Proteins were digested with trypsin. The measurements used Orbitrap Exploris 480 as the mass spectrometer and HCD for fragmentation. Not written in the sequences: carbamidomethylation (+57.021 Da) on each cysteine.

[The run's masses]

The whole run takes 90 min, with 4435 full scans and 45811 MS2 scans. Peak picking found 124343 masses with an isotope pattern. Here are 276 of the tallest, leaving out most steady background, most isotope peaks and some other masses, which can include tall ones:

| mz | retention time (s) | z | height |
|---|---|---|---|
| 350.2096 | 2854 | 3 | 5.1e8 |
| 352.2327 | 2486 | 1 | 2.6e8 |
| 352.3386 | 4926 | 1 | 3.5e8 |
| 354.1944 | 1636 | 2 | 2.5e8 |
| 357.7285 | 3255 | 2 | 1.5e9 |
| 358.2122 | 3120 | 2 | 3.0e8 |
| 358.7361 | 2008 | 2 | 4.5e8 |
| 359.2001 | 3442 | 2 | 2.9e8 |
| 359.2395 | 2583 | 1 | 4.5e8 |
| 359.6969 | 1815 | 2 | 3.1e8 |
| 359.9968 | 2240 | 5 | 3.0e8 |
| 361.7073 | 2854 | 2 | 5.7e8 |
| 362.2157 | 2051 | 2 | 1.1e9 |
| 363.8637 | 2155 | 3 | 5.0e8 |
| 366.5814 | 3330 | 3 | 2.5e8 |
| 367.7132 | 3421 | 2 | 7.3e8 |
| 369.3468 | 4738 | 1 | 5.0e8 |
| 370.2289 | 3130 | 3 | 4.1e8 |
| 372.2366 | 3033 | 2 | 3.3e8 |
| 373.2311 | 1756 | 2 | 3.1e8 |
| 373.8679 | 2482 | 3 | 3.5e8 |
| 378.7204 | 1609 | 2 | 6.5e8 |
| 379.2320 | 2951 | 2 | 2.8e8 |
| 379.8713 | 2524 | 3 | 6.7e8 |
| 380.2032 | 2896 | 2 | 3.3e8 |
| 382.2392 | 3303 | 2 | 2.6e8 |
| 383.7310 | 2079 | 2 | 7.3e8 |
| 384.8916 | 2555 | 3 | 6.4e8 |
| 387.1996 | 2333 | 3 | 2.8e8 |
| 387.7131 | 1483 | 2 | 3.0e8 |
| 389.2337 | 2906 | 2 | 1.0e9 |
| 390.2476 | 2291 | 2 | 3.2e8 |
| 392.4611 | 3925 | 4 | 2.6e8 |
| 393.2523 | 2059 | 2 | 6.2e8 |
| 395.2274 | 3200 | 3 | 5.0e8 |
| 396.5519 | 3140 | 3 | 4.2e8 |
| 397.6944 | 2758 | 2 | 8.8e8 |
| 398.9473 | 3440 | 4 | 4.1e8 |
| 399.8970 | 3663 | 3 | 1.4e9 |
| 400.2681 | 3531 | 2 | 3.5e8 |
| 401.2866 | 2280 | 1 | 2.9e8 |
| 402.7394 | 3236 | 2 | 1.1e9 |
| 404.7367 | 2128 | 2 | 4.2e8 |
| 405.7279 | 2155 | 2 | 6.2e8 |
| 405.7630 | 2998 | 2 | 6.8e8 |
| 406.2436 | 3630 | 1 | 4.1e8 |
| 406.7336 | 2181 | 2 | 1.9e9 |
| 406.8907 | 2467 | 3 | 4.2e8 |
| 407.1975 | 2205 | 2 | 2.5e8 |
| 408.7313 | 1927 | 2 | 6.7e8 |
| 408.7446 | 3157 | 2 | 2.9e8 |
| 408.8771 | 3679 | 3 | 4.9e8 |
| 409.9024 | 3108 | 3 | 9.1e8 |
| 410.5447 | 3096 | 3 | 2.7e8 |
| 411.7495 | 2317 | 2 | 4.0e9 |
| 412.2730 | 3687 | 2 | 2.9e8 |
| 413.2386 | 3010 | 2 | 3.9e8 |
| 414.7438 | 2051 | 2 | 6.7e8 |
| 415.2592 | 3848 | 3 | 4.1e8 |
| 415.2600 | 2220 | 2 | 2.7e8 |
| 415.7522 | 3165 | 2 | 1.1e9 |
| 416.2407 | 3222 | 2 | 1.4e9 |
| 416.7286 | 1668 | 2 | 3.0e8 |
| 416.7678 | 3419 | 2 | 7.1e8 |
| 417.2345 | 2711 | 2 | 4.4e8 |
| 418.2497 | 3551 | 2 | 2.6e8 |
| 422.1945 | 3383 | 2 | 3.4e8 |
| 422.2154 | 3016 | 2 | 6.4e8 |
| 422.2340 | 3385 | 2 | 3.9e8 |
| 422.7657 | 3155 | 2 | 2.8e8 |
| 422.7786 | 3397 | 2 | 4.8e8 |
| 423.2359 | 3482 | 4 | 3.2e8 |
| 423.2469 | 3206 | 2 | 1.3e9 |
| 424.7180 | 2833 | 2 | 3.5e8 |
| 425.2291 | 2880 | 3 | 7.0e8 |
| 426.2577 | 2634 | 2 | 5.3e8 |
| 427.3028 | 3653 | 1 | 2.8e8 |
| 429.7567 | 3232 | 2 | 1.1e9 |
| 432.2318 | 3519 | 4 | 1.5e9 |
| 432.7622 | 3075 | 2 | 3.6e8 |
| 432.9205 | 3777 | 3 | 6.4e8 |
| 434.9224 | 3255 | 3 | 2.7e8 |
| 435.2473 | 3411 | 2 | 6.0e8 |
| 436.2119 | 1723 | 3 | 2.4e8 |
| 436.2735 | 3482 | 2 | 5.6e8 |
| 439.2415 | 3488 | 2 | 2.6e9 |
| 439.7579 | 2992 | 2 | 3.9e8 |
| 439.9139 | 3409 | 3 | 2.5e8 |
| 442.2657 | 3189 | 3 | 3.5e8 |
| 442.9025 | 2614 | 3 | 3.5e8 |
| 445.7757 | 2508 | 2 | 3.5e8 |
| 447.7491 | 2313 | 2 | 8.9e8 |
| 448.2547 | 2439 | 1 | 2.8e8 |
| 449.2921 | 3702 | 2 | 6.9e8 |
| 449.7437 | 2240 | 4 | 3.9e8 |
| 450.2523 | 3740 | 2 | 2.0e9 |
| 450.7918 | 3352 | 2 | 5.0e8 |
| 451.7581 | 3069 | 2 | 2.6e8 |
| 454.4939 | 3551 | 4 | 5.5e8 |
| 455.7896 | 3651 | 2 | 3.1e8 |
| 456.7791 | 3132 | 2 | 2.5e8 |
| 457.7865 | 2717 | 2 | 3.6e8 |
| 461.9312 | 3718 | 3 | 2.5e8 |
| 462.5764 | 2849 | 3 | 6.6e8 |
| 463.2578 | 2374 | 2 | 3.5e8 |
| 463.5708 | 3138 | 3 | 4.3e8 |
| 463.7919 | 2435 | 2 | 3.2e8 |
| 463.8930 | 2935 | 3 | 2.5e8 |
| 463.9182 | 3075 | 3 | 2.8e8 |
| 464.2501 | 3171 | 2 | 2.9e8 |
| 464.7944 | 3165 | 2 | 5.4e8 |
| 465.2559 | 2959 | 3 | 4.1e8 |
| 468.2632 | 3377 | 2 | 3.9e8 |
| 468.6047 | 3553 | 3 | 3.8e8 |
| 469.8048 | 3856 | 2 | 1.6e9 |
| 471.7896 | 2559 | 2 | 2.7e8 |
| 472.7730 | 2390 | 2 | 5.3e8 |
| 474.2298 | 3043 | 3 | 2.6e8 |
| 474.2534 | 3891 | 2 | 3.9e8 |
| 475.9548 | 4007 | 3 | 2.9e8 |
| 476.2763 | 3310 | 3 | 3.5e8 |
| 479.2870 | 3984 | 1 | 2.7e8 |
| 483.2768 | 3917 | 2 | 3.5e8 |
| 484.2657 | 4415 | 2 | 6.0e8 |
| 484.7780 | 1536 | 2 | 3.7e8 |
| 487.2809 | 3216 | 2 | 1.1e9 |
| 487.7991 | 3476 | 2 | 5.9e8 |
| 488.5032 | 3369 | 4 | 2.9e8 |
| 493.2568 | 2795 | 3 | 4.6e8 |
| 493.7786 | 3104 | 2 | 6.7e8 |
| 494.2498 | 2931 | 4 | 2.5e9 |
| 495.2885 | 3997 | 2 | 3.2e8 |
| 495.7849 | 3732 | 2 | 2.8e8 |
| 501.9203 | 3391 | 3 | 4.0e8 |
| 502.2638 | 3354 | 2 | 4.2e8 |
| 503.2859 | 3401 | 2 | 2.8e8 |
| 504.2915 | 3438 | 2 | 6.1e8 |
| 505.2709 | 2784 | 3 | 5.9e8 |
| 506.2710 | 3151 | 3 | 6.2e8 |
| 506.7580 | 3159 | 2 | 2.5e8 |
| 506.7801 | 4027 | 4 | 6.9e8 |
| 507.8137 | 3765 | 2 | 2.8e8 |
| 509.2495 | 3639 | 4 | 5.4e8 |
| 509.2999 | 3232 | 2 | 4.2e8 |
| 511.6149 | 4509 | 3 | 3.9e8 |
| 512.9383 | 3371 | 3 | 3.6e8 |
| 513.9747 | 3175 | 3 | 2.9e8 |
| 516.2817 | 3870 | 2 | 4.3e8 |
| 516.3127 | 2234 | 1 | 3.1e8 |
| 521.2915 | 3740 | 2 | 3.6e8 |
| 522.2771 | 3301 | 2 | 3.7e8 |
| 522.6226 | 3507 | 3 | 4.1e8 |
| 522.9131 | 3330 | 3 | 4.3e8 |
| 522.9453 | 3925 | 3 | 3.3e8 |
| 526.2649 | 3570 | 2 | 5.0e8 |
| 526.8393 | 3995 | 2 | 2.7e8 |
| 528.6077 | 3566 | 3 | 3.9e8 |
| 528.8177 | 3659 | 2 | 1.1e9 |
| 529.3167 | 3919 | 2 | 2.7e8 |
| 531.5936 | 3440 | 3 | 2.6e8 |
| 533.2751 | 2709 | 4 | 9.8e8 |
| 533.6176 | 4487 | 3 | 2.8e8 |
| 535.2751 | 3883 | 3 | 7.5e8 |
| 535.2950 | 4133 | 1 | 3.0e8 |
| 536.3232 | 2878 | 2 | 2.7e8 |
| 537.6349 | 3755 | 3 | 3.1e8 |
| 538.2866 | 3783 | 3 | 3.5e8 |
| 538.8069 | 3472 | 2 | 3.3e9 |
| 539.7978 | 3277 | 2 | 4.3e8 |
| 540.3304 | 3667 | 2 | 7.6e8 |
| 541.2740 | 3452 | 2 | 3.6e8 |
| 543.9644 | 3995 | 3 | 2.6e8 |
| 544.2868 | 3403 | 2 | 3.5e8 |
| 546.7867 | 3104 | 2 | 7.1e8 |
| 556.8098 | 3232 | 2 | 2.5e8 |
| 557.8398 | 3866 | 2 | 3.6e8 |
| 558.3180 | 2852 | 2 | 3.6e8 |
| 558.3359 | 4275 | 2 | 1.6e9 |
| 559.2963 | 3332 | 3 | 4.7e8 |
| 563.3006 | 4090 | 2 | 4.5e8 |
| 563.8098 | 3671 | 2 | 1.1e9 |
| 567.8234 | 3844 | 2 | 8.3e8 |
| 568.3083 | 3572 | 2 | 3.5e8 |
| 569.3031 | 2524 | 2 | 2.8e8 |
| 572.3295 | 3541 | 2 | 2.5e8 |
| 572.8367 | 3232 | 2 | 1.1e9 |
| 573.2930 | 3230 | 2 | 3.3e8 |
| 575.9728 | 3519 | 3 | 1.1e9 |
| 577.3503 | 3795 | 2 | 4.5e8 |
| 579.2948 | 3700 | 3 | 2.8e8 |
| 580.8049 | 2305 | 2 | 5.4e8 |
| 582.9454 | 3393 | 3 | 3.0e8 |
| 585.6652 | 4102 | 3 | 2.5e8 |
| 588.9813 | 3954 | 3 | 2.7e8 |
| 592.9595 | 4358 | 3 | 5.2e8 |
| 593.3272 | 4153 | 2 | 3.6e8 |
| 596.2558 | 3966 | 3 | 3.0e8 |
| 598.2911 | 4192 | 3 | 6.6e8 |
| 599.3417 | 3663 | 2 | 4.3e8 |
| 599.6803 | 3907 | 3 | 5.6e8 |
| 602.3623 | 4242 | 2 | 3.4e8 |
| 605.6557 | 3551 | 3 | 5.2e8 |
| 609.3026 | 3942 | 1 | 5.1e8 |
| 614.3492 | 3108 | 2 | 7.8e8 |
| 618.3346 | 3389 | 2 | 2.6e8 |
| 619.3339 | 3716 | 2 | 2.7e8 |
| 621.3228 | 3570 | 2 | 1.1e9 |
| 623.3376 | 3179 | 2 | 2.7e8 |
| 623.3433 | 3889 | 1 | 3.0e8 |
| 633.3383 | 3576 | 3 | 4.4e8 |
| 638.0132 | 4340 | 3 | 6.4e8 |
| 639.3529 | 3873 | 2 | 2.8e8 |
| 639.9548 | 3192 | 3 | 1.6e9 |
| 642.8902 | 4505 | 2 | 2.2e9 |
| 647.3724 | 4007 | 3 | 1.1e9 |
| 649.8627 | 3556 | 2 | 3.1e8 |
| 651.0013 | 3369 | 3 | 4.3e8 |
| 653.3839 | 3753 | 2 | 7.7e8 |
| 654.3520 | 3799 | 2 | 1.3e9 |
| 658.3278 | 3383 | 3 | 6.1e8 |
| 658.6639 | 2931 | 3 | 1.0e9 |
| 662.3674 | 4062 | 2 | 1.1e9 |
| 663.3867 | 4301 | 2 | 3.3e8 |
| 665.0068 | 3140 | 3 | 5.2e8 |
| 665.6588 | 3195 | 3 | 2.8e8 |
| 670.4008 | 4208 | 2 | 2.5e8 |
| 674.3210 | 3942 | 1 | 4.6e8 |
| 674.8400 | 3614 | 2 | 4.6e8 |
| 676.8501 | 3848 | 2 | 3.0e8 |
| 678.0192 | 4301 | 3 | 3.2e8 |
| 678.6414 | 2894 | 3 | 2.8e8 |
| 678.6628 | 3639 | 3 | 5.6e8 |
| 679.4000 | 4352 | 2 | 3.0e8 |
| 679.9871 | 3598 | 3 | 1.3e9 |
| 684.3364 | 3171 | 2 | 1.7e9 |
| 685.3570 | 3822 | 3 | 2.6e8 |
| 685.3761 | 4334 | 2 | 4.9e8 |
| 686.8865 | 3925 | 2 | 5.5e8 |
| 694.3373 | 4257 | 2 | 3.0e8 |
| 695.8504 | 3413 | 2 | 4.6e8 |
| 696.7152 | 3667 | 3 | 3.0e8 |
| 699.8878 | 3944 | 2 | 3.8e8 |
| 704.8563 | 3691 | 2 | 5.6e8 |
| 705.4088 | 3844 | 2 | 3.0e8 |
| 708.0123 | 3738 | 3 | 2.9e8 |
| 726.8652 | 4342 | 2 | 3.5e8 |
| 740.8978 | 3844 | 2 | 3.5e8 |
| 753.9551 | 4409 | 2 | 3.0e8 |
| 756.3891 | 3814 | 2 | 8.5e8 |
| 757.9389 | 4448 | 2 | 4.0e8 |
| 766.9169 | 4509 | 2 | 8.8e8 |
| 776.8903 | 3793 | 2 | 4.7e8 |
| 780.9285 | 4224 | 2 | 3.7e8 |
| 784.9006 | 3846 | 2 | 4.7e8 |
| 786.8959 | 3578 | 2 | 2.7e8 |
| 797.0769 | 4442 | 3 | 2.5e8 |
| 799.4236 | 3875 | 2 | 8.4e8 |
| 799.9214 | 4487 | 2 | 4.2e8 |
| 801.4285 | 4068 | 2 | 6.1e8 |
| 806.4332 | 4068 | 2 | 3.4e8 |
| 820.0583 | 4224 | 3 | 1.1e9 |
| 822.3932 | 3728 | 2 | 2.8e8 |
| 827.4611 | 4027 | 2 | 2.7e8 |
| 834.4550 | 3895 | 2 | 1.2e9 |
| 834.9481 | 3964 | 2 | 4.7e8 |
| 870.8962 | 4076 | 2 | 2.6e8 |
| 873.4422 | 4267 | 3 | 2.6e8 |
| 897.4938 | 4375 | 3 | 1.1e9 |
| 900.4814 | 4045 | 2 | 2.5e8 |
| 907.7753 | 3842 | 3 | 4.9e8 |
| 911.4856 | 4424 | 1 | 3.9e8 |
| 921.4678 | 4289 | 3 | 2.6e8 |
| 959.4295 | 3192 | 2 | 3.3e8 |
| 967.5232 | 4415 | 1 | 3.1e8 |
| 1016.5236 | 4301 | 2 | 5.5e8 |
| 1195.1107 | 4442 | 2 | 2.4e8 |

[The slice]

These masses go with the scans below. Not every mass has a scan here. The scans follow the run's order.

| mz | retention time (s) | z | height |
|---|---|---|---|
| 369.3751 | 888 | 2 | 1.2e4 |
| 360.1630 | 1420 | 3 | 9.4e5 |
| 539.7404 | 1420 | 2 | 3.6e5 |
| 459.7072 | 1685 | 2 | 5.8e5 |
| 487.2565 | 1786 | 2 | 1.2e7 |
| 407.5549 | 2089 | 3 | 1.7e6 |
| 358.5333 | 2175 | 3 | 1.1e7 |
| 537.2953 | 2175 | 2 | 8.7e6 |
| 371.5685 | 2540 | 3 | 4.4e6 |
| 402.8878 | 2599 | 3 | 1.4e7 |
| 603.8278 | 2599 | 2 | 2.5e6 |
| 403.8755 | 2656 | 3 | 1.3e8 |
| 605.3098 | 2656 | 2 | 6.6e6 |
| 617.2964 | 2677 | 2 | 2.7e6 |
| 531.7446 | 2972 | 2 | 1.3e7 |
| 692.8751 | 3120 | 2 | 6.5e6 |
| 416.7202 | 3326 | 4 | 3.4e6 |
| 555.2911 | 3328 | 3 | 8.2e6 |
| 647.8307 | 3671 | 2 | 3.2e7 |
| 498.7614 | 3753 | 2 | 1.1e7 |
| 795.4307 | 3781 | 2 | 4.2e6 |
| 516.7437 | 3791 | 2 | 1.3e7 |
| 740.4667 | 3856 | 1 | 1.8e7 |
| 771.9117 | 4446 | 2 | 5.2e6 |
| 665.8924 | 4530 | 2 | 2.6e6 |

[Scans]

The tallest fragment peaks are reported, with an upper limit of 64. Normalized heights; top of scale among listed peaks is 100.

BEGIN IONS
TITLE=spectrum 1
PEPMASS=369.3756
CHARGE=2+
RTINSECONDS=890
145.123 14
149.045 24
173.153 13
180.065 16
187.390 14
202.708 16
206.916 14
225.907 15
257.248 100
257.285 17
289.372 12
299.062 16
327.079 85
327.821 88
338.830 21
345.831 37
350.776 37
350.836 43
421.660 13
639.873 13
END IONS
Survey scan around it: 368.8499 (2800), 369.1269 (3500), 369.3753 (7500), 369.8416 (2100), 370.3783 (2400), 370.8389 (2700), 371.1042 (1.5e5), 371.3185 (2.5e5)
ID: no confident match

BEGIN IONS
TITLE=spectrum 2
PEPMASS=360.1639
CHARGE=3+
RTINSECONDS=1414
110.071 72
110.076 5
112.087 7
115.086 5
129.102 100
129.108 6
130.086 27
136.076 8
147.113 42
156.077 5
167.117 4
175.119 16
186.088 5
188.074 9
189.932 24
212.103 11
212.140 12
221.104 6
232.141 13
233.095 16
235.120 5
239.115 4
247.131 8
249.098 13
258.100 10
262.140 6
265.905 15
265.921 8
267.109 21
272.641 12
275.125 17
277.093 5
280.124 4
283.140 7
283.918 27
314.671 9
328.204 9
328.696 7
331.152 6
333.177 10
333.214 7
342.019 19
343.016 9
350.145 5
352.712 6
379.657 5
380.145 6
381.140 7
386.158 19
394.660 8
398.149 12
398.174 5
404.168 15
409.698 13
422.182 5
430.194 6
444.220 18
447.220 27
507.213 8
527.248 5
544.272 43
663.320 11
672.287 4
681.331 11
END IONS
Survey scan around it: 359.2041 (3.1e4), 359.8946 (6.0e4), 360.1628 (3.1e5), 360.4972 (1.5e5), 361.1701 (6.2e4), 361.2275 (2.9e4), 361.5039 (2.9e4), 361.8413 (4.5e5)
ID: MEHHPNADK (confidence 99%)
Fragment ions: y1 (147.113) | y2 (262.140) | y3 (333.177) | y4 (447.220) | y5 (544.272) | y5++ (272.641) | y6 (681.331) | y7++ (409.698) | b3 (398.149) | y1-H2O (129.102) | y1-NH3 (130.086) | y4-NH3 (430.194) | y5-NH3 (527.248) | y6-H2O (663.320) | a2 (233.095) | internal PNA (283.140) | internal EHH-H2O (386.158) | internal EHH (404.168) | imm. H (110.071)

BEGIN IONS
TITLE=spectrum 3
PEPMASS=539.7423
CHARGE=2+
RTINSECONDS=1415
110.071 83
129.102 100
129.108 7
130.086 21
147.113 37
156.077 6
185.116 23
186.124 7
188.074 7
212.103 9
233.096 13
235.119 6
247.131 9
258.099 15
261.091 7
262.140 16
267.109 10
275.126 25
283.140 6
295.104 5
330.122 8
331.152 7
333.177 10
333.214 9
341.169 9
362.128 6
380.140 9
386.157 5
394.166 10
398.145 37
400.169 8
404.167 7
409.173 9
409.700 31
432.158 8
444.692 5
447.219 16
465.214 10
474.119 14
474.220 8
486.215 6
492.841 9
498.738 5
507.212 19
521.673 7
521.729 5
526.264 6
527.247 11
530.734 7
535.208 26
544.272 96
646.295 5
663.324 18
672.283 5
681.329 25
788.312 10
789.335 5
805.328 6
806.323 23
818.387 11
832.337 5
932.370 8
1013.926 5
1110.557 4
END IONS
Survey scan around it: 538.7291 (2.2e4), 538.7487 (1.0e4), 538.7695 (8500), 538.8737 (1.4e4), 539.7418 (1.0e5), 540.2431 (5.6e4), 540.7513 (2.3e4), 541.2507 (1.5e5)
The same neutral mass as scan 2, at another charge and at about the same time. Recurring here: scan 2's b3, y1, y2, y3, y4, y5, y6 and y7++.
ID: MEHHPNADK (confidence 99%)
Fragment ions: y1 (147.113) | y2 (262.140) | y3 (333.177) | y4 (447.219) | y5 (544.272) | y6 (681.329) | y6++ (341.169) | y7 (818.387) | y7++ (409.700) | y8++ (474.220) | b2 (261.091) | b3 (398.145) | b4 (535.208) | b7++ (409.173) | b8 (932.370) | y1-H2O (129.102) | y1-NH3 (130.086) | y5-H2O (526.264) | y5-NH3 (527.247) | y6-H2O (663.324) | y8-H2O++ (465.214) | b3-H2O (380.140) | b7-H2O++ (400.169) | a2 (233.096) | a4 (507.212) | precursor-H2O++ (530.734) | internal PN (212.103) | internal HP (235.119) | internal HH-CO (247.131) | internal EH (267.109) | internal HH (275.126) | internal PNA (283.140) | internal EHH-H2O (386.157) | internal EHH (404.167) | imm. H (110.071)

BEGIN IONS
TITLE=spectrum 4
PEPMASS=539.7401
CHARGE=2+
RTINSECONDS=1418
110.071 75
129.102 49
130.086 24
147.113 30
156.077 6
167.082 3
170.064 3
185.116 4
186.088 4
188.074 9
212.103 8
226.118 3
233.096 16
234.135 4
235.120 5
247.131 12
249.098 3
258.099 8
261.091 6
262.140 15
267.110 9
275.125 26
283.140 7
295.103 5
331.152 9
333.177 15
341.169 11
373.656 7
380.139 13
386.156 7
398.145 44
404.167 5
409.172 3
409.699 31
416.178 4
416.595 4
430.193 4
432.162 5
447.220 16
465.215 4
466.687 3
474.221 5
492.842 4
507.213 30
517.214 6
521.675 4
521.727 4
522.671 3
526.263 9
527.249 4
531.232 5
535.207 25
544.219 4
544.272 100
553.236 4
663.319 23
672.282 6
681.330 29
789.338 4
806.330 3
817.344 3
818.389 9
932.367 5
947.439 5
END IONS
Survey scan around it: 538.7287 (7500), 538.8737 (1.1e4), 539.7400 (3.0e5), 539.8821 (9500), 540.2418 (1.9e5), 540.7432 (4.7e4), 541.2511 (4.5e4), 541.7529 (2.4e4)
The same neutral mass as scan 2, at another charge and at about the same time. Recurring here: scan 2's b3, y1, y2, y3, y4, y5, y6 and y7++.
ID: MEHHPNADK (confidence 99%)
Fragment ions: y1 (147.113) | y2 (262.140) | y3 (333.177) | y4 (447.220) | y5 (544.272) | y6 (681.330) | y6++ (341.169) | y7 (818.389) | y7++ (409.699) | y8 (947.439) | y8++ (474.221) | b2 (261.091) | b3 (398.145) | b4 (535.207) | b6++ (373.656) | b7 (817.344) | b7++ (409.172) | b8 (932.367) | b8++ (466.687) | y1-H2O (129.102) | y1-NH3 (130.086) | y4-NH3 (430.193) | y5-H2O (526.263) | y5-NH3 (527.249) | y6-H2O (663.319) | y8-H2O++ (465.215) | b3-H2O (380.139) | a2 (233.096) | a4 (507.213) | precursor-NH3++ (531.232) | internal NA (186.088) | internal PN (212.103) | internal HP (235.120) | internal HH-CO (247.131) | internal EH-H2O (249.098) | internal EH (267.110) | internal HH (275.125) | internal PNA (283.140) | internal EHH-H2O (386.156) | internal EHH (404.167) | imm. H (110.071)

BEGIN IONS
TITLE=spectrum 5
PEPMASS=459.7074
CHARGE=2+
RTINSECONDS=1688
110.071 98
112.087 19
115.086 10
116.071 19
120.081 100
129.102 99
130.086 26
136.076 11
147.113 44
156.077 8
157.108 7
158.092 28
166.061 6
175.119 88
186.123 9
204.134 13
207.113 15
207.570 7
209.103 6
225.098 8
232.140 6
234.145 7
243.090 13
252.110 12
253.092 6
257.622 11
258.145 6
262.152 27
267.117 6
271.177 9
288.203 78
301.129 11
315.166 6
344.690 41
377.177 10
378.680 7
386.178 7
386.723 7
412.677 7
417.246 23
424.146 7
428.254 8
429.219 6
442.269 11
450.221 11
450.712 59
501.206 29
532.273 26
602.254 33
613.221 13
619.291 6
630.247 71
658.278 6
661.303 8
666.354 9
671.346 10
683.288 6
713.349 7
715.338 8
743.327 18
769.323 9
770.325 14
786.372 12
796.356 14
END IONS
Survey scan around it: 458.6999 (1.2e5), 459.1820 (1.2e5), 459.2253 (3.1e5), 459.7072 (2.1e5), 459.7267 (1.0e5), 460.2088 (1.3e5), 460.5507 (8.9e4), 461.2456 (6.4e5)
ID: QEFHDSR (confidence 98%)
Fragment ions: y1 (175.119) | y2 (262.152) | y3 (377.177) | y4++ (257.622) | y5 (661.303) | y1-H2O (157.108) | y1-NH3 (158.092) | imm. H (110.071) | imm. R-NH3 (112.087) | imm. F (120.081)

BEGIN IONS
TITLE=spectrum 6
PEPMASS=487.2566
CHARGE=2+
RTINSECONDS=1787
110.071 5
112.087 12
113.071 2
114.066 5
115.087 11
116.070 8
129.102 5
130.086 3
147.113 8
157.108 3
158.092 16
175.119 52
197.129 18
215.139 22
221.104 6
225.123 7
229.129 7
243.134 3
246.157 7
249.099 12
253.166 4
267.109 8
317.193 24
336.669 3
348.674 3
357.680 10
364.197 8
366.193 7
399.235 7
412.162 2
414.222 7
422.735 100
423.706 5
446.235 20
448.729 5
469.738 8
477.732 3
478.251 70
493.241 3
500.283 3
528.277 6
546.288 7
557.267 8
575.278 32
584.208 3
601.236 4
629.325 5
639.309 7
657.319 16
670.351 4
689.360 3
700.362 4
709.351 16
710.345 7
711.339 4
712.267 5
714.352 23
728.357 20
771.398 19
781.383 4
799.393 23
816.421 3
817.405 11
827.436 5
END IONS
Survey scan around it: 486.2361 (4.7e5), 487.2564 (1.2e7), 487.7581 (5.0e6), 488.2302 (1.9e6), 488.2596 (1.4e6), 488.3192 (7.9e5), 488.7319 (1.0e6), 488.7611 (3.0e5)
ID: ELREEAAR (confidence 99%)
Fragment ions: y1 (175.119) | y2 (246.157) | y3 (317.193) | y4 (446.235) | y5 (575.278) | y6++ (366.193) | y7++ (422.735) | b2 (243.134) | b3 (399.235) | b4 (528.277) | b5 (657.319) | b6 (728.357) | b7 (799.393) | y1-H2O (157.108) | y1-NH3 (158.092) | y2-NH3 (229.129) | y5-H2O (557.267) | y6-NH3 (714.352) | y6-NH3++ (357.680) | y7-NH3 (827.436) | y7-NH3++ (414.222) | b2-H2O (225.123) | b5-H2O (639.309) | b6-H2O (710.345) | b7-H2O (781.383) | a2 (215.139) | a4 (500.283) | a5 (629.325) | a6 (700.362) | a7 (771.398) | precursor-H2O++ (478.251) | imm. R-NH3 (112.087)

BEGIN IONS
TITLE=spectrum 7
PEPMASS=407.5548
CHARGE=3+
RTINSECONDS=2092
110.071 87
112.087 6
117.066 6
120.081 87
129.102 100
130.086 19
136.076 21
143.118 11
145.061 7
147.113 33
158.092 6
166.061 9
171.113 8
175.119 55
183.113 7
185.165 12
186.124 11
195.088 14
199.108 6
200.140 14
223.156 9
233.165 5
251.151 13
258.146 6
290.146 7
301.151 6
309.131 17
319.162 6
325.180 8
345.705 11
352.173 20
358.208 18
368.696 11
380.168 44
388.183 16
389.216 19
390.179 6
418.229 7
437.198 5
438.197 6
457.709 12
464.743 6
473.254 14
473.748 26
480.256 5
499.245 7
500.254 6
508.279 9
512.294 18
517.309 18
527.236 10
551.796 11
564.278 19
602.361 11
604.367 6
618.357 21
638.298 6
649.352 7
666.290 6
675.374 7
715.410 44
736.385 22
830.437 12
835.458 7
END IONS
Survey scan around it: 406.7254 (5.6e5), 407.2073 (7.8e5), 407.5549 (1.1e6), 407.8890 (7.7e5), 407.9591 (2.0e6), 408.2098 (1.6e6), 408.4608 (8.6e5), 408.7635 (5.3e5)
ID: SGIQVSHSHIR (confidence 99%)
Fragment ions: y1 (175.119) | y4 (512.294) | y5 (649.352) | y5++ (325.180) | y6 (736.385) | y6++ (368.696) | y7 (835.458) | y7++ (418.229) | b2 (145.061) | b3 (258.146) | y1-NH3 (158.092) | y8-H2O++ (473.254) | y8-NH3++ (473.748) | a2 (117.066) | imm. H (110.071) | imm. R-NH3 (112.087)

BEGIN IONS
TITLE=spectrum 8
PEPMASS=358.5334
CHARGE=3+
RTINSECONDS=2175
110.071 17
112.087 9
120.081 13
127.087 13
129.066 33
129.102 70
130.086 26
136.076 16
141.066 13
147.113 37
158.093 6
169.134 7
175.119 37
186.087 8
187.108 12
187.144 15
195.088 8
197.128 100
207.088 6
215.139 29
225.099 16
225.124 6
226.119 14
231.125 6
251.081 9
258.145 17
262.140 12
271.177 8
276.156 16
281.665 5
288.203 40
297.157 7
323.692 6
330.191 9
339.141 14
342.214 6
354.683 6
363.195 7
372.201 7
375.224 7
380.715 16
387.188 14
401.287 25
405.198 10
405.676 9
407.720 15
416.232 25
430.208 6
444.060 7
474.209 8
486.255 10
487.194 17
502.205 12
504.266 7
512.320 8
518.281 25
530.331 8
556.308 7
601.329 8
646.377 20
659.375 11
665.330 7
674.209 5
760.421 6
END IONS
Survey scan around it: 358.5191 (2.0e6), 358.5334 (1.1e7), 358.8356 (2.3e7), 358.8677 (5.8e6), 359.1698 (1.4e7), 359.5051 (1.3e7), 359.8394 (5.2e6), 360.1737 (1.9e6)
ID: EIANKLEEK (confidence 99%)
Fragment ions: y1 (147.113) | y2 (276.156) | y3 (405.198) | y4 (518.281) | y5 (646.377) | y5++ (323.692) | y6 (760.421) | y6++ (380.715) | y7++ (416.232) | b5 (556.308) | y1-H2O (129.102) | y1-NH3 (130.086) | y2-H2O (258.145) | y3-H2O (387.188) | y6-NH3++ (372.201) | y7-NH3++ (407.720) | b2-H2O (225.124) | a2 (215.139)

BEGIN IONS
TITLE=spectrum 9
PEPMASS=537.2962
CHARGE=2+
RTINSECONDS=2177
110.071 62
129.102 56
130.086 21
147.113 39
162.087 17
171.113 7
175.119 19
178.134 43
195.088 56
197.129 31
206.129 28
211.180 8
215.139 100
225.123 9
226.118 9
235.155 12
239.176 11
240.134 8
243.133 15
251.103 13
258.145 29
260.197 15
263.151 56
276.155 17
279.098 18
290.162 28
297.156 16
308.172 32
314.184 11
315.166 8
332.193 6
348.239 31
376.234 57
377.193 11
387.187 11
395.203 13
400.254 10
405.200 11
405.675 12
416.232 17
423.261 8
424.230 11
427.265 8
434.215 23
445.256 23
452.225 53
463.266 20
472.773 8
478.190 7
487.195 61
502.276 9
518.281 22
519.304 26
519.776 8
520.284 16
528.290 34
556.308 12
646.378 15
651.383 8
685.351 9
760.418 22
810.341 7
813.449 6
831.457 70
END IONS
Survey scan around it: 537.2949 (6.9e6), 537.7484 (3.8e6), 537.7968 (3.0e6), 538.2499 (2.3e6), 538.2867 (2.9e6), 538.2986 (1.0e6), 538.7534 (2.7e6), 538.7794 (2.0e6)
Same neutral mass as scan 8, at another charge and at about the same time. The peaks in common include scan 8's b5, y1, y2, y3, y4, y5, y6 and y7++.
ID: EIANKLEEK (confidence 99%)
Fragment ions: y1 (147.113) | y2 (276.155) | y3 (405.200) | y4 (518.281) | y5 (646.378) | y6 (760.418) | y7 (831.457) | y7++ (416.232) | y8++ (472.773) | b2 (243.133) | b5 (556.308) | y1-H2O (129.102) | y1-NH3 (130.086) | y2-H2O (258.145) | y3-H2O (387.187) | y7-H2O (813.449) | b2-H2O (225.123) | b6-H2O (651.383) | a2 (215.139) | precursor-H2O++ (528.290) | internal ANK (314.184) | internal IANK (427.265)

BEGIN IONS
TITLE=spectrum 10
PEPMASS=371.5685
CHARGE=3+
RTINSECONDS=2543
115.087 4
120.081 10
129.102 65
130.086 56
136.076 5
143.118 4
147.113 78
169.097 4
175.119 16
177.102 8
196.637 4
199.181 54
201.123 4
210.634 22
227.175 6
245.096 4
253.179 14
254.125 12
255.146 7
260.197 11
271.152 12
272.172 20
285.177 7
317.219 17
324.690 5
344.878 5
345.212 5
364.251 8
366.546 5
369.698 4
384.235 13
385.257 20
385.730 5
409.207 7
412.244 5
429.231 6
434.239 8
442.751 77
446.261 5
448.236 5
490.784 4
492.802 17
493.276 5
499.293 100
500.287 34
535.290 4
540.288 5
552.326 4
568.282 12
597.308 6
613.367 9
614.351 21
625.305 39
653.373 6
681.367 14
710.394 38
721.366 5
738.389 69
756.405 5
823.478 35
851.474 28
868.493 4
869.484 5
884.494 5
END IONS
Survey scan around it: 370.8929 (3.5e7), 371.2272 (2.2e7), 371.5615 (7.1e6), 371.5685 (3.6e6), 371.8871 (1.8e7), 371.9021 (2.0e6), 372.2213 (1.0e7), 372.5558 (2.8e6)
ID: KAADILAVRR (confidence 55%) or anything else (confidence 45%)
Fragment ions: y1 (175.119) | y6++ (364.251) | y9++ (492.802) | b5 (499.293)
Probable second peptide in the scan: LLNRPAEGLK/3 at m/z 370.89, with y1 (147.113) | b2 (227.175) | y2 (260.197) | y3 (317.219) | y4 (446.261) | y6 (614.351) | b8 (851.474) | y8 (884.494)

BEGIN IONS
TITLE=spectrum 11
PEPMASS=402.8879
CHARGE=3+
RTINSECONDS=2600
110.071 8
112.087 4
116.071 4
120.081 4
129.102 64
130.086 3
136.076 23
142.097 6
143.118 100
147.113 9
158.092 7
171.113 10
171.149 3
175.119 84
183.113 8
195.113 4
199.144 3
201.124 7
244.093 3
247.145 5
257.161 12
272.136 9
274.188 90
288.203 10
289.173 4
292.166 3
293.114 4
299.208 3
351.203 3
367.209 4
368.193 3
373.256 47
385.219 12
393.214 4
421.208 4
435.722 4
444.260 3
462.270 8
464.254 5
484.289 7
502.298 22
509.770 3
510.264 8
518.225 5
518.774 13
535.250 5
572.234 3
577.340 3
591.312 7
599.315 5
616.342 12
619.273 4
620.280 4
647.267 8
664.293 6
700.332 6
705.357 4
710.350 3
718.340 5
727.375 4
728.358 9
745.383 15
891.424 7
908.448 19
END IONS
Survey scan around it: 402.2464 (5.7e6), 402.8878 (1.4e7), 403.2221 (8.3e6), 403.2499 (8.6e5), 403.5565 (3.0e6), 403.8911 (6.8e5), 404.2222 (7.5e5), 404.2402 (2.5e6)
ID: GIKYENEVVR (confidence 99%)
Fragment ions: y1 (175.119) | y2 (274.188) | y3 (373.256) | y4 (502.298) | y5 (616.342) | y6 (745.383) | y7 (908.448) | y8++ (518.774) | b2 (171.113) | b3 (299.208) | b4 (462.270) | b5 (591.312) | b6 (705.357) | y1-NH3 (158.092) | y2-NH3 (257.161) | y4-H2O (484.289) | y5-NH3 (599.315) | y6-H2O (727.375) | y6-NH3 (728.358) | y7-NH3 (891.424) | y8-H2O++ (509.770) | y8-NH3++ (510.264) | b4-H2O (444.260) | a2 (143.118) | internal VV-CO (171.149) | internal VV (199.144) | internal EN (244.093) | internal KY (292.166) | internal YE (293.114) | internal KYE (421.208) | internal KYEN (535.250) | imm. R-NH3 (112.087) | imm. Y (136.076)

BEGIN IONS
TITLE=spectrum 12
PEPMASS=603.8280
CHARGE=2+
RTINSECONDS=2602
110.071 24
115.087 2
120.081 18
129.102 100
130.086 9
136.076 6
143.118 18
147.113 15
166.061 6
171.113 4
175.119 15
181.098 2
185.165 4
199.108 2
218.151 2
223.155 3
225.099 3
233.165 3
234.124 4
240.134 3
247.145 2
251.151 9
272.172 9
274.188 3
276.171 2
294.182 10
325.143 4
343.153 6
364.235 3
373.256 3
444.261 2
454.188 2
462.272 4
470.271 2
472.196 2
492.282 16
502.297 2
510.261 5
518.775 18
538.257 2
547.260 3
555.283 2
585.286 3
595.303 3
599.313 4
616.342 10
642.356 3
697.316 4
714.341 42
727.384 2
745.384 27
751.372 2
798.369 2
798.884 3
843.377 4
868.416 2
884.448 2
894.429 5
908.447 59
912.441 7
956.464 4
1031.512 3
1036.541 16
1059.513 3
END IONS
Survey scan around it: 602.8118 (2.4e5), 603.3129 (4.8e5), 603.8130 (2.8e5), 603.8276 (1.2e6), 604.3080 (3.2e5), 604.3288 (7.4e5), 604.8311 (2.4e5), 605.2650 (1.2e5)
The same neutral mass as scan 11, in a different charge state and at about the same time. The peaks in common include scan 11's y1, y2, y3, y4, y5, y6, y7 and y8++.
ID: GIKYENEVVR (confidence 99%)
Fragment ions: y1 (175.119) | y2 (274.188) | y3 (373.256) | y4 (502.297) | y5 (616.342) | y6 (745.384) | y7 (908.447) | y8 (1036.541) | y8++ (518.775) | b2 (171.113) | b4 (462.272) | y5-NH3 (599.313) | y8-NH3++ (510.261) | b4-H2O (444.261) | a2 (143.118) | imm. Y (136.076)

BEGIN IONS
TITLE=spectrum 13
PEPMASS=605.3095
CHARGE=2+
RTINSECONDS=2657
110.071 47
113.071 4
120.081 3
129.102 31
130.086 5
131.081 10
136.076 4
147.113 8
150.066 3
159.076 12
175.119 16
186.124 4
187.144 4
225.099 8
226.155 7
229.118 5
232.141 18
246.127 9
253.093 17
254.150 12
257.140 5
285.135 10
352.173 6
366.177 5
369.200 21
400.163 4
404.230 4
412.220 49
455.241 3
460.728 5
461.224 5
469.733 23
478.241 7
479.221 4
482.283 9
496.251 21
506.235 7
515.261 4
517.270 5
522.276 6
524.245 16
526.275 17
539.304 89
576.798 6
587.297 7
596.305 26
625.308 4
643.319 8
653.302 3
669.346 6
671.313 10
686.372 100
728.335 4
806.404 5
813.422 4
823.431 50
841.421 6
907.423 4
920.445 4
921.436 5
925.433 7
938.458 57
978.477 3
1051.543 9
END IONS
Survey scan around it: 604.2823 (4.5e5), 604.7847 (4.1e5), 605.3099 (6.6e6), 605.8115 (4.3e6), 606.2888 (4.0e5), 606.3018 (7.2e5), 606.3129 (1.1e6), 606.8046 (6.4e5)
ID: GTIDHFGLHGR (confidence 99%)
Fragment ions: y1 (175.119) | y2 (232.141) | y3 (369.200) | y4 (482.283) | y5 (539.304) | y6 (686.372) | y7 (823.431) | y7++ (412.220) | y8 (938.458) | y8++ (469.733) | y9 (1051.543) | y9++ (526.275) | y10++ (576.798) | b2 (159.076) | b5 (524.245) | b6 (671.313) | b7 (728.335) | b8 (841.421) | b9 (978.477) | y3-NH3 (352.173) | y5-NH3 (522.276) | y6-NH3 (669.346) | y7-NH3 (806.404) | y8-H2O (920.445) | y8-NH3 (921.436) | y8-H2O++ (460.728) | y8-NH3++ (461.224) | y9-H2O++ (517.270) | b3-H2O (254.150) | b5-H2O (506.235) | b6-H2O (653.302) | a2 (131.081) | a5 (496.251) | a6 (643.319) | a8 (813.422) | precursor-H2O++ (596.305) | internal DH-CO (225.099) | internal ID (229.118) | internal DH (253.093) | internal HF-CO (257.140) | internal HF (285.135) | internal IDH (366.177) | internal DHF (400.163) | internal HFGL (455.241) | imm. H (110.071) | imm. F (120.081)

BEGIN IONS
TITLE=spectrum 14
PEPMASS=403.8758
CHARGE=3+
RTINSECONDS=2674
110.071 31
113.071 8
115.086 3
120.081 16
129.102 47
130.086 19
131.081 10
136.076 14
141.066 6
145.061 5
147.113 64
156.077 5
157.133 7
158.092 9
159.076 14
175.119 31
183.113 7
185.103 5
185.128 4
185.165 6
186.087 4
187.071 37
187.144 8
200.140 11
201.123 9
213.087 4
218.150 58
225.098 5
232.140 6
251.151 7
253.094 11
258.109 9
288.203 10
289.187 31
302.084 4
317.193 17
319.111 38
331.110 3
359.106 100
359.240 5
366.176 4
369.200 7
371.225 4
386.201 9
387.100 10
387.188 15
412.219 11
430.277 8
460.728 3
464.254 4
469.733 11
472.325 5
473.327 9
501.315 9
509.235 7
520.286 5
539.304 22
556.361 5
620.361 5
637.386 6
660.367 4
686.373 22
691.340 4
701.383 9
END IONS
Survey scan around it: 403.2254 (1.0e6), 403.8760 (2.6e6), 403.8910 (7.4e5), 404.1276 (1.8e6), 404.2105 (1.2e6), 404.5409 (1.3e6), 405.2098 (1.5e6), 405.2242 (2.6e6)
Same neutral mass as scan 13, in a different charge state and at about the same time. The peaks in common include that scan's b2, y1, y2, y3, y5, y6, y7++ and y8++.
ID: GTIDHFGLHGR (confidence 99%)
Fragment ions: y1 (175.119) | y2 (232.140) | y3 (369.200) | y3++ (185.103) | y5 (539.304) | y6 (686.373) | y7++ (412.219) | y8++ (469.733) | b2 (159.076) | b4 (387.188) | y1-NH3 (158.092) | y8-H2O++ (460.728) | b2-H2O (141.066) | a2 (131.081) | internal IDH (366.176) | imm. H (110.071) | imm. F (120.081)

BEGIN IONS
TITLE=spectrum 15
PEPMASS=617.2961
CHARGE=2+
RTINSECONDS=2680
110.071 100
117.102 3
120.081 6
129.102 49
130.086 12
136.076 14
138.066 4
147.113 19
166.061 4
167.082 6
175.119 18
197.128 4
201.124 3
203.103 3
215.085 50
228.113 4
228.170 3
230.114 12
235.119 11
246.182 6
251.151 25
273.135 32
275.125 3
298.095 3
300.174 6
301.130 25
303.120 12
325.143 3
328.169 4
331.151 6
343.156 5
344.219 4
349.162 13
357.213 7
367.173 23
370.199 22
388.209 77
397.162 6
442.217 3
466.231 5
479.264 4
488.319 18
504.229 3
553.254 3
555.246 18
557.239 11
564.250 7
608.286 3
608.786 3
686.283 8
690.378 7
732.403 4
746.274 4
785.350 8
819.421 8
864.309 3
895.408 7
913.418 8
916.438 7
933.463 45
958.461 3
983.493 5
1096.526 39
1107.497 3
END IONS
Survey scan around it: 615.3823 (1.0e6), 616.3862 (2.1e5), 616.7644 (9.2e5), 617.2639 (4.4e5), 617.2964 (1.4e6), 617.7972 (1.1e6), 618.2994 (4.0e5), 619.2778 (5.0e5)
ID: HYNESDLSLR (confidence 99%)
Fragment ions: y1 (175.119) | y4 (488.319) | y6 (690.378) | y7 (819.421) | y8 (933.463) | y9 (1096.526) | b2 (301.130) | b6 (746.274) | y8-NH3 (916.438) | b3-H2O (397.162) | a2 (273.135) | precursor-H2O++ (608.286) | precursor-NH3++ (608.786) | imm. H (110.071) | imm. Y (136.076)

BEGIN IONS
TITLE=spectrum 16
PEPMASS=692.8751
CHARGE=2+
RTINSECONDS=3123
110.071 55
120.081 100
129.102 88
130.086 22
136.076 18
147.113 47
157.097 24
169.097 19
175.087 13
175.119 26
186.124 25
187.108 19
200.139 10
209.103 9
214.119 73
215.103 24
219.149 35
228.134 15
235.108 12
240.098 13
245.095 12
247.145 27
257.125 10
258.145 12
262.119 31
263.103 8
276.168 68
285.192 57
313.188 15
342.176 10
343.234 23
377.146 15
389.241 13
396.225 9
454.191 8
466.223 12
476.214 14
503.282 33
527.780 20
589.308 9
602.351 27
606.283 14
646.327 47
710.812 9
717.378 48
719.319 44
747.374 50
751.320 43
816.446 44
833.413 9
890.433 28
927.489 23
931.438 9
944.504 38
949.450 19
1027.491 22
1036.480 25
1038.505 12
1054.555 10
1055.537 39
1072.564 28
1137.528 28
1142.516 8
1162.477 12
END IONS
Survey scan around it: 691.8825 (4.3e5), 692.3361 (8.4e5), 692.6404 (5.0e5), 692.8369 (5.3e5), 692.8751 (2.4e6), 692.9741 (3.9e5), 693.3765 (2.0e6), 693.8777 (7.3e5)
ID: VGGVQQVDVNLEK (confidence 99%)
Fragment ions: y1 (147.113) | y3 (389.241) | y4 (503.282) | y5 (602.351) | y6 (717.378) | y7 (816.446) | y8 (944.504) | y9 (1072.564) | b2 (157.097) | b3 (214.119) | b4 (313.188) | y1-NH3 (130.086) | y2-H2O (258.145) | y9-H2O (1054.555) | y9-NH3 (1055.537) | y9-H2O++ (527.780) | a2 (129.102) | a3 (186.124) | a4 (285.192) | internal GGVQ (342.176)
Probable second peptide in the scan: VDFNVPM[+15.9949]DDHGNITNDTR/3 at m/z 692.64, with y1 (175.119) | b2 (215.103) | y2 (276.168) | b4 (476.214) | y5 (606.283) | y7 (833.413) | y8 (890.433) | y9 (1027.491) | y10 (1142.516)

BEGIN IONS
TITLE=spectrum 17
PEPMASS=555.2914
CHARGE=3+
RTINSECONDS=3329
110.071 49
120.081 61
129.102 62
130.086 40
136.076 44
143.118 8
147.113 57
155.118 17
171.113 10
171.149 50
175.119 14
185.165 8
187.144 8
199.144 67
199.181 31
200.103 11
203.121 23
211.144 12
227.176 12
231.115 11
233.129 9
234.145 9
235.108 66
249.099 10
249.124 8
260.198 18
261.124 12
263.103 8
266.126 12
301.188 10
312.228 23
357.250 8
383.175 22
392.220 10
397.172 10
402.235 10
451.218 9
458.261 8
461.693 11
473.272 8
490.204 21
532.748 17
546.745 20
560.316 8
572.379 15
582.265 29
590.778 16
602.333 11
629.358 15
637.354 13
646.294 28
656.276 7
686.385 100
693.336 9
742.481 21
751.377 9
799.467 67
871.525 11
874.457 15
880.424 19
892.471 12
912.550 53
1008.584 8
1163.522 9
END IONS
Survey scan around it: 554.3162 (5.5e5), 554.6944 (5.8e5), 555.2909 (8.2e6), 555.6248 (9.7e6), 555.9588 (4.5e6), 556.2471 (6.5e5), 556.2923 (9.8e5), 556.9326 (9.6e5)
ID: DFQHQHEGIAQLLK (confidence 99%)
Fragment ions: y1 (147.113) | y2 (260.198) | y3++ (187.144) | y5 (572.379) | y7 (742.481) | y8 (871.525) | y9 (1008.584) | y11++ (637.354) | b2 (263.103) | b5 (656.276) | b6++ (397.172) | b7++ (461.693) | b8++ (490.204) | b9++ (546.745) | b10 (1163.522) | b10++ (582.265) | b11++ (646.294) | y1-H2O (129.102) | y1-NH3 (130.086) | y10-NH3++ (560.316) | a2 (235.108) | imm. H (110.071) | imm. F (120.081)

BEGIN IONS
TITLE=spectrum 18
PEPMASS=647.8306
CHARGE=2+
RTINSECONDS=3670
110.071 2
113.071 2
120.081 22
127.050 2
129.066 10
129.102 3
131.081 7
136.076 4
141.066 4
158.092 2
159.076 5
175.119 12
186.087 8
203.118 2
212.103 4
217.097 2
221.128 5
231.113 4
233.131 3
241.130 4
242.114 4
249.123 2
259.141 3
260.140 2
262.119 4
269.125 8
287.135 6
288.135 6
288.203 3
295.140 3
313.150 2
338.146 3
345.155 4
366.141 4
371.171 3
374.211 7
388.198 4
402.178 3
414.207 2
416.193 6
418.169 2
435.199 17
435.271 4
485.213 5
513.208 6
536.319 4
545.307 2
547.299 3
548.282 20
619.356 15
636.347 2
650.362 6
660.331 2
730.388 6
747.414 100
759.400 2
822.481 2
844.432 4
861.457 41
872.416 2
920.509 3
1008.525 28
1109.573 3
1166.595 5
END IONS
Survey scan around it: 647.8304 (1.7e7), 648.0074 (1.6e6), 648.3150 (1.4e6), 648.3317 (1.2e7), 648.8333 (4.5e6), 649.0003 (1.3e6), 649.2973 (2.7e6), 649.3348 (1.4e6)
ID: GAGTFNPNTFLR (confidence 99%)
Fragment ions: y1 (175.119) | y2 (288.203) | y3 (435.271) | y4 (536.319) | y5 (650.362) | y6 (747.414) | y6++ (374.211) | y7 (861.457) | y8 (1008.525) | y9 (1109.573) | y10 (1166.595) | b2 (129.066) | b3 (186.087) | b4 (287.135) | y6-NH3 (730.388) | y7-NH3 (844.432) | b4-H2O (269.125) | b5-H2O (416.193) | a3 (158.092) | a4 (259.141) | internal GT-CO (131.081) | internal GT-H2O (141.066) | internal GT (159.076) | internal NP (212.103) | internal TF-CO (221.128) | internal TF-H2O (231.113) | internal TF (249.123) | internal FN (262.119) | internal PNT-H2O (295.140) | internal PNT (313.150) | imm. F (120.081)

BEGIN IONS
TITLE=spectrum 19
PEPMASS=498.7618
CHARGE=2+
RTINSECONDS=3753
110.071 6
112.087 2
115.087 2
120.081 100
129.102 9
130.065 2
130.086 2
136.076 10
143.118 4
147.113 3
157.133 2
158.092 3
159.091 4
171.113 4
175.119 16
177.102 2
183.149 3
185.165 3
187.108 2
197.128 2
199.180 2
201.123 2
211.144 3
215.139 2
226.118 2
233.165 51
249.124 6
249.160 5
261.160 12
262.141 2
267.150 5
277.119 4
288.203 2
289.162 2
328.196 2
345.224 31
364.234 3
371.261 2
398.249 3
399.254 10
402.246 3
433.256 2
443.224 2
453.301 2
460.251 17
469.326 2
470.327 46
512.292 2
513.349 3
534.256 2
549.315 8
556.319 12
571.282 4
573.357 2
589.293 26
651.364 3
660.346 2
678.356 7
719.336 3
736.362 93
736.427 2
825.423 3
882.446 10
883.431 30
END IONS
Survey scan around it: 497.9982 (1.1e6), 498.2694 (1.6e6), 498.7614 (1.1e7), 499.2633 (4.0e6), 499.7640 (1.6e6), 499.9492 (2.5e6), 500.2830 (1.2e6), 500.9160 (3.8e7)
ID: LFFEDGLR (confidence 99%)
Fragment ions: y1 (175.119) | y2 (288.203) | y3 (345.224) | y4 (460.251) | y5 (589.293) | y6 (736.362) | y7 (883.431) | b2 (261.160) | y1-NH3 (158.092) | y3-NH3 (328.196) | y4-NH3 (443.224) | y5-H2O (571.282) | y6-NH3 (719.336) | a2 (233.165) | internal GL-CO (143.118) | internal GL (171.113) | internal FE-CO (249.124) | internal FE (277.119) | imm. R-NH3 (112.087) | imm. F (120.081)

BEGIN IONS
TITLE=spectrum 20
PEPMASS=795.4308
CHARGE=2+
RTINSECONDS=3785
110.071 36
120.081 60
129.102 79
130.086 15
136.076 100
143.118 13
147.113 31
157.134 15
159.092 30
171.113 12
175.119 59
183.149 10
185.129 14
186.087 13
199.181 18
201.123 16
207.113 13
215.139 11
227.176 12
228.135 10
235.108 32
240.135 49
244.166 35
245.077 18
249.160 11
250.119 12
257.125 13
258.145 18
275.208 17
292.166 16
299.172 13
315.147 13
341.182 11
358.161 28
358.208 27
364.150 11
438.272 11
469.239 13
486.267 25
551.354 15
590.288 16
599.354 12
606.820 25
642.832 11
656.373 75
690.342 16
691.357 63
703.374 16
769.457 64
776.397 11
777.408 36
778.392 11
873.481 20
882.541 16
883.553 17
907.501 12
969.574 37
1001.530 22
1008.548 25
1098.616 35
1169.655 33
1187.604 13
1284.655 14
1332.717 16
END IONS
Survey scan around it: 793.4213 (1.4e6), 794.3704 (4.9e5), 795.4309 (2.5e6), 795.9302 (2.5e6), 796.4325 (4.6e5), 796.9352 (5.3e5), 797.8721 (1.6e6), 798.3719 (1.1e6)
ID: GSIYAESILGIQNPK (confidence 99%)
Fragment ions: y1 (147.113) | y2 (244.166) | y3 (358.208) | y4 (486.267) | y5 (599.354) | y6 (656.373) | y7 (769.457) | y8 (882.541) | y9 (969.574) | y10 (1098.616) | y11 (1169.655) | y12 (1332.717) | b3 (258.145) | y1-H2O (129.102) | y1-NH3 (130.086) | y3-NH3 (341.182) | y4-NH3 (469.239) | b3-H2O (240.135) | internal GIQ (299.172) | internal YAE (364.150) | imm. Y (136.076)

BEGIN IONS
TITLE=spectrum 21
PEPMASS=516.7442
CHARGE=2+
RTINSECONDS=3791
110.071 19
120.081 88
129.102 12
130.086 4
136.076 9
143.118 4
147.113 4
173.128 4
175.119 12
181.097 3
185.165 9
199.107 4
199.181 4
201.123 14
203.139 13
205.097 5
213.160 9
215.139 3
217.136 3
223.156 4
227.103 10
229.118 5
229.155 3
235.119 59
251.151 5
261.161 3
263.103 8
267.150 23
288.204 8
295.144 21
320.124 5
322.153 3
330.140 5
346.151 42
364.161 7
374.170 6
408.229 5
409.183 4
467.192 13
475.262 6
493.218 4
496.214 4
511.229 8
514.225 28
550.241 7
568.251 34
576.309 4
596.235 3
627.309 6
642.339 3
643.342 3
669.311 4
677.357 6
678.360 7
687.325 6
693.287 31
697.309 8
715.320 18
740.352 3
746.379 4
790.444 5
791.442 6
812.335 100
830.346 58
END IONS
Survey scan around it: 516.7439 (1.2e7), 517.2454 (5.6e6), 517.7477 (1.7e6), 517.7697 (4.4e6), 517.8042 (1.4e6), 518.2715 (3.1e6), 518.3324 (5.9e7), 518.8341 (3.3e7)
ID: HPEFGFDIA (confidence 99%)
Fragment ions: y2 (203.139) | b2 (235.119) | b3 (364.161) | b4 (511.229) | b5 (568.251) | b6 (715.320) | b7 (830.346) | b3-H2O (346.151) | b4-H2O (493.218) | b5-H2O (550.241) | b6-H2O (697.309) | b7-H2O (812.335) | a6 (687.325) | internal PE-CO (199.107) | internal DI-CO (201.123) | internal FG (205.097) | internal PE (227.103) | internal DI (229.118) | internal FD (263.103) | internal GFD (320.124) | internal PEF (374.170) | internal FGFD (467.192) | internal PEFGFD (693.287) | imm. H (110.071) | imm. F (120.081)

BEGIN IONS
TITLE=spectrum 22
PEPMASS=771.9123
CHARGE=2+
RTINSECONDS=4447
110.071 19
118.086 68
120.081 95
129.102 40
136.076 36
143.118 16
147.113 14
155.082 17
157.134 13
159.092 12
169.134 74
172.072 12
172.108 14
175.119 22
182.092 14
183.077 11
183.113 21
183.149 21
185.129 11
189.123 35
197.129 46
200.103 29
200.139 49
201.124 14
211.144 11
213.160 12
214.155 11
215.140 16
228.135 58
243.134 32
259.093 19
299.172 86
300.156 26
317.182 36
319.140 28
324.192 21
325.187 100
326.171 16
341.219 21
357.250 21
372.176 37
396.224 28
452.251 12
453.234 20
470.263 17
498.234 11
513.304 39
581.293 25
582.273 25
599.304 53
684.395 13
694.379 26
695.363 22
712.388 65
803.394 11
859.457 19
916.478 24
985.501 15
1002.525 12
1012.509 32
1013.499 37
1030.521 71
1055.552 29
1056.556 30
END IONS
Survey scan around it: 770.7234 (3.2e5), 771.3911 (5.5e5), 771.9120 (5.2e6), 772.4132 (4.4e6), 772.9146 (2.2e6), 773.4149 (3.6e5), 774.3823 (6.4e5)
ID: QVLEEIFGNPVQAV (confidence 99%)
Fragment ions: y1 (118.086) | y2 (189.123) | y3 (317.182) | y5 (513.304) | b2 (228.135) | b3 (341.219) | b4 (470.263) | b5 (599.304) | b6 (712.388) | b7 (859.457) | b8 (916.478) | b9 (1030.521) | y3-H2O (299.172) | y3-NH3 (300.156) | y10-H2O (1055.552) | b3-NH3 (324.192) | b4-H2O (452.251) | b4-NH3 (453.234) | b5-H2O (581.293) | b5-NH3 (582.273) | b6-H2O (694.379) | b6-NH3 (695.363) | b9-H2O (1012.509) | b9-NH3 (1013.499) | a2 (200.139) | a6 (684.395) | a9 (1002.525) | internal PV-CO (169.134) | internal GN (172.072) | internal QA-CO (172.108) | internal PV (197.129) | internal QA (200.103) | internal VL (213.160) | internal LE-CO (215.140) | internal LE (243.134) | internal EE (259.093) | internal FGN (319.140) | internal PVQ (325.187) | internal LEE (372.176) | internal PVQA (396.224) | imm. F (120.081) | y10-H2O isotope (1056.556)

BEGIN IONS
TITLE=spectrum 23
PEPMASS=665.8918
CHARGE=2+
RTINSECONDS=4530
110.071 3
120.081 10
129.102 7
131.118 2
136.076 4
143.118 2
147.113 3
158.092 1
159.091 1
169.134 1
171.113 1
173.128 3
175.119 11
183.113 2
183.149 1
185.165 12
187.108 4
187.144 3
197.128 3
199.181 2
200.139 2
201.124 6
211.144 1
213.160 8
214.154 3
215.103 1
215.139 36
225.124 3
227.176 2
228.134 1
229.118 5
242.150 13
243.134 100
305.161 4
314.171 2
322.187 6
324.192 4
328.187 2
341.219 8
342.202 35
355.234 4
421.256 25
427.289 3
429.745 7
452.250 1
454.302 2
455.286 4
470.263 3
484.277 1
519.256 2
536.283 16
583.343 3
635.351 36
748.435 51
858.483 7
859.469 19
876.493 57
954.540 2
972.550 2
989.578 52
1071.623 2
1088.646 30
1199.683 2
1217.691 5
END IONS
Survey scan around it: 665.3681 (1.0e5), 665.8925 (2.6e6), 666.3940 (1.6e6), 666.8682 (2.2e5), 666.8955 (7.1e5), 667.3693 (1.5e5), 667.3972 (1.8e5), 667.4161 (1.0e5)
ID: LEVLQIVDVFR (confidence 99%)
Fragment ions: y1 (175.119) | y2 (322.187) | y3 (421.256) | y4 (536.283) | y5 (635.351) | y6 (748.435) | y7 (876.493) | y8 (989.578) | y9 (1088.646) | y10 (1217.691) | b2 (243.134) | b3 (342.202) | b4 (455.286) | b5 (583.343) | y1-NH3 (158.092) | y2-NH3 (305.161) | y4-NH3 (519.256) | y7-H2O (858.483) | y7-NH3 (859.469) | y7-H2O++ (429.745) | y8-NH3 (972.550) | y9-NH3 (1071.623) | y10-H2O (1199.683) | b2-H2O (225.124) | b3-H2O (324.192) | a2 (215.139) | a4 (427.289) | internal VL-CO (185.165) | internal VD-CO (187.108) | internal EV-CO (201.124) | internal VL (213.160) | internal LQ-CO (214.154) | internal VD (215.103) | internal EV (229.118) | internal LQ (242.150) | internal VDV (314.171) | internal IVD (328.187) | internal VLQ (341.219) | internal LQI (355.234) | internal VLQI (454.302) | internal EVLQ (470.263) | imm. F (120.081)

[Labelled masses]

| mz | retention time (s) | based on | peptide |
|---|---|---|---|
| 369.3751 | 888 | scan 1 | unlabelled |
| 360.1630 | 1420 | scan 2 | MEHHPNADK |
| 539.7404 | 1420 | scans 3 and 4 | MEHHPNADK |
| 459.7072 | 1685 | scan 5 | QEFHDSR |
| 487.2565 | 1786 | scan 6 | ELREEAAR |
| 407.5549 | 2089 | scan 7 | SGIQVSHSHIR |
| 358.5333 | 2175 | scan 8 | EIANKLEEK |
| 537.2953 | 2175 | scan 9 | EIANKLEEK |
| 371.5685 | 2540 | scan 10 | KAADILAVRR (uncertain) |
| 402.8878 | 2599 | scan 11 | GIKYENEVVR |
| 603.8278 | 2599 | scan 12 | GIKYENEVVR |
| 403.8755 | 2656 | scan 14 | GTIDHFGLHGR |
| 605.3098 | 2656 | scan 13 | GTIDHFGLHGR |
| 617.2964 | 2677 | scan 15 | HYNESDLSLR |
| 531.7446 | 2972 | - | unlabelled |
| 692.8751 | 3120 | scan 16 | VGGVQQVDVNLEK |
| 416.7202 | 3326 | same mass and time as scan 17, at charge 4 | DFQHQHEGIAQLLK |
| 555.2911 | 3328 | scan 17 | DFQHQHEGIAQLLK |
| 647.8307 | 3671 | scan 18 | GAGTFNPNTFLR |
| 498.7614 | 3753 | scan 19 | LFFEDGLR |
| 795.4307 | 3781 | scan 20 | GSIYAESILGIQNPK |
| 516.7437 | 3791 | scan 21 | HPEFGFDIA |
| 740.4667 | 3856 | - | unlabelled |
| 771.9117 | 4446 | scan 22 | QVLEEIFGNPVQAV |
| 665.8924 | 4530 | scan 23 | LEVLQIVDVFR |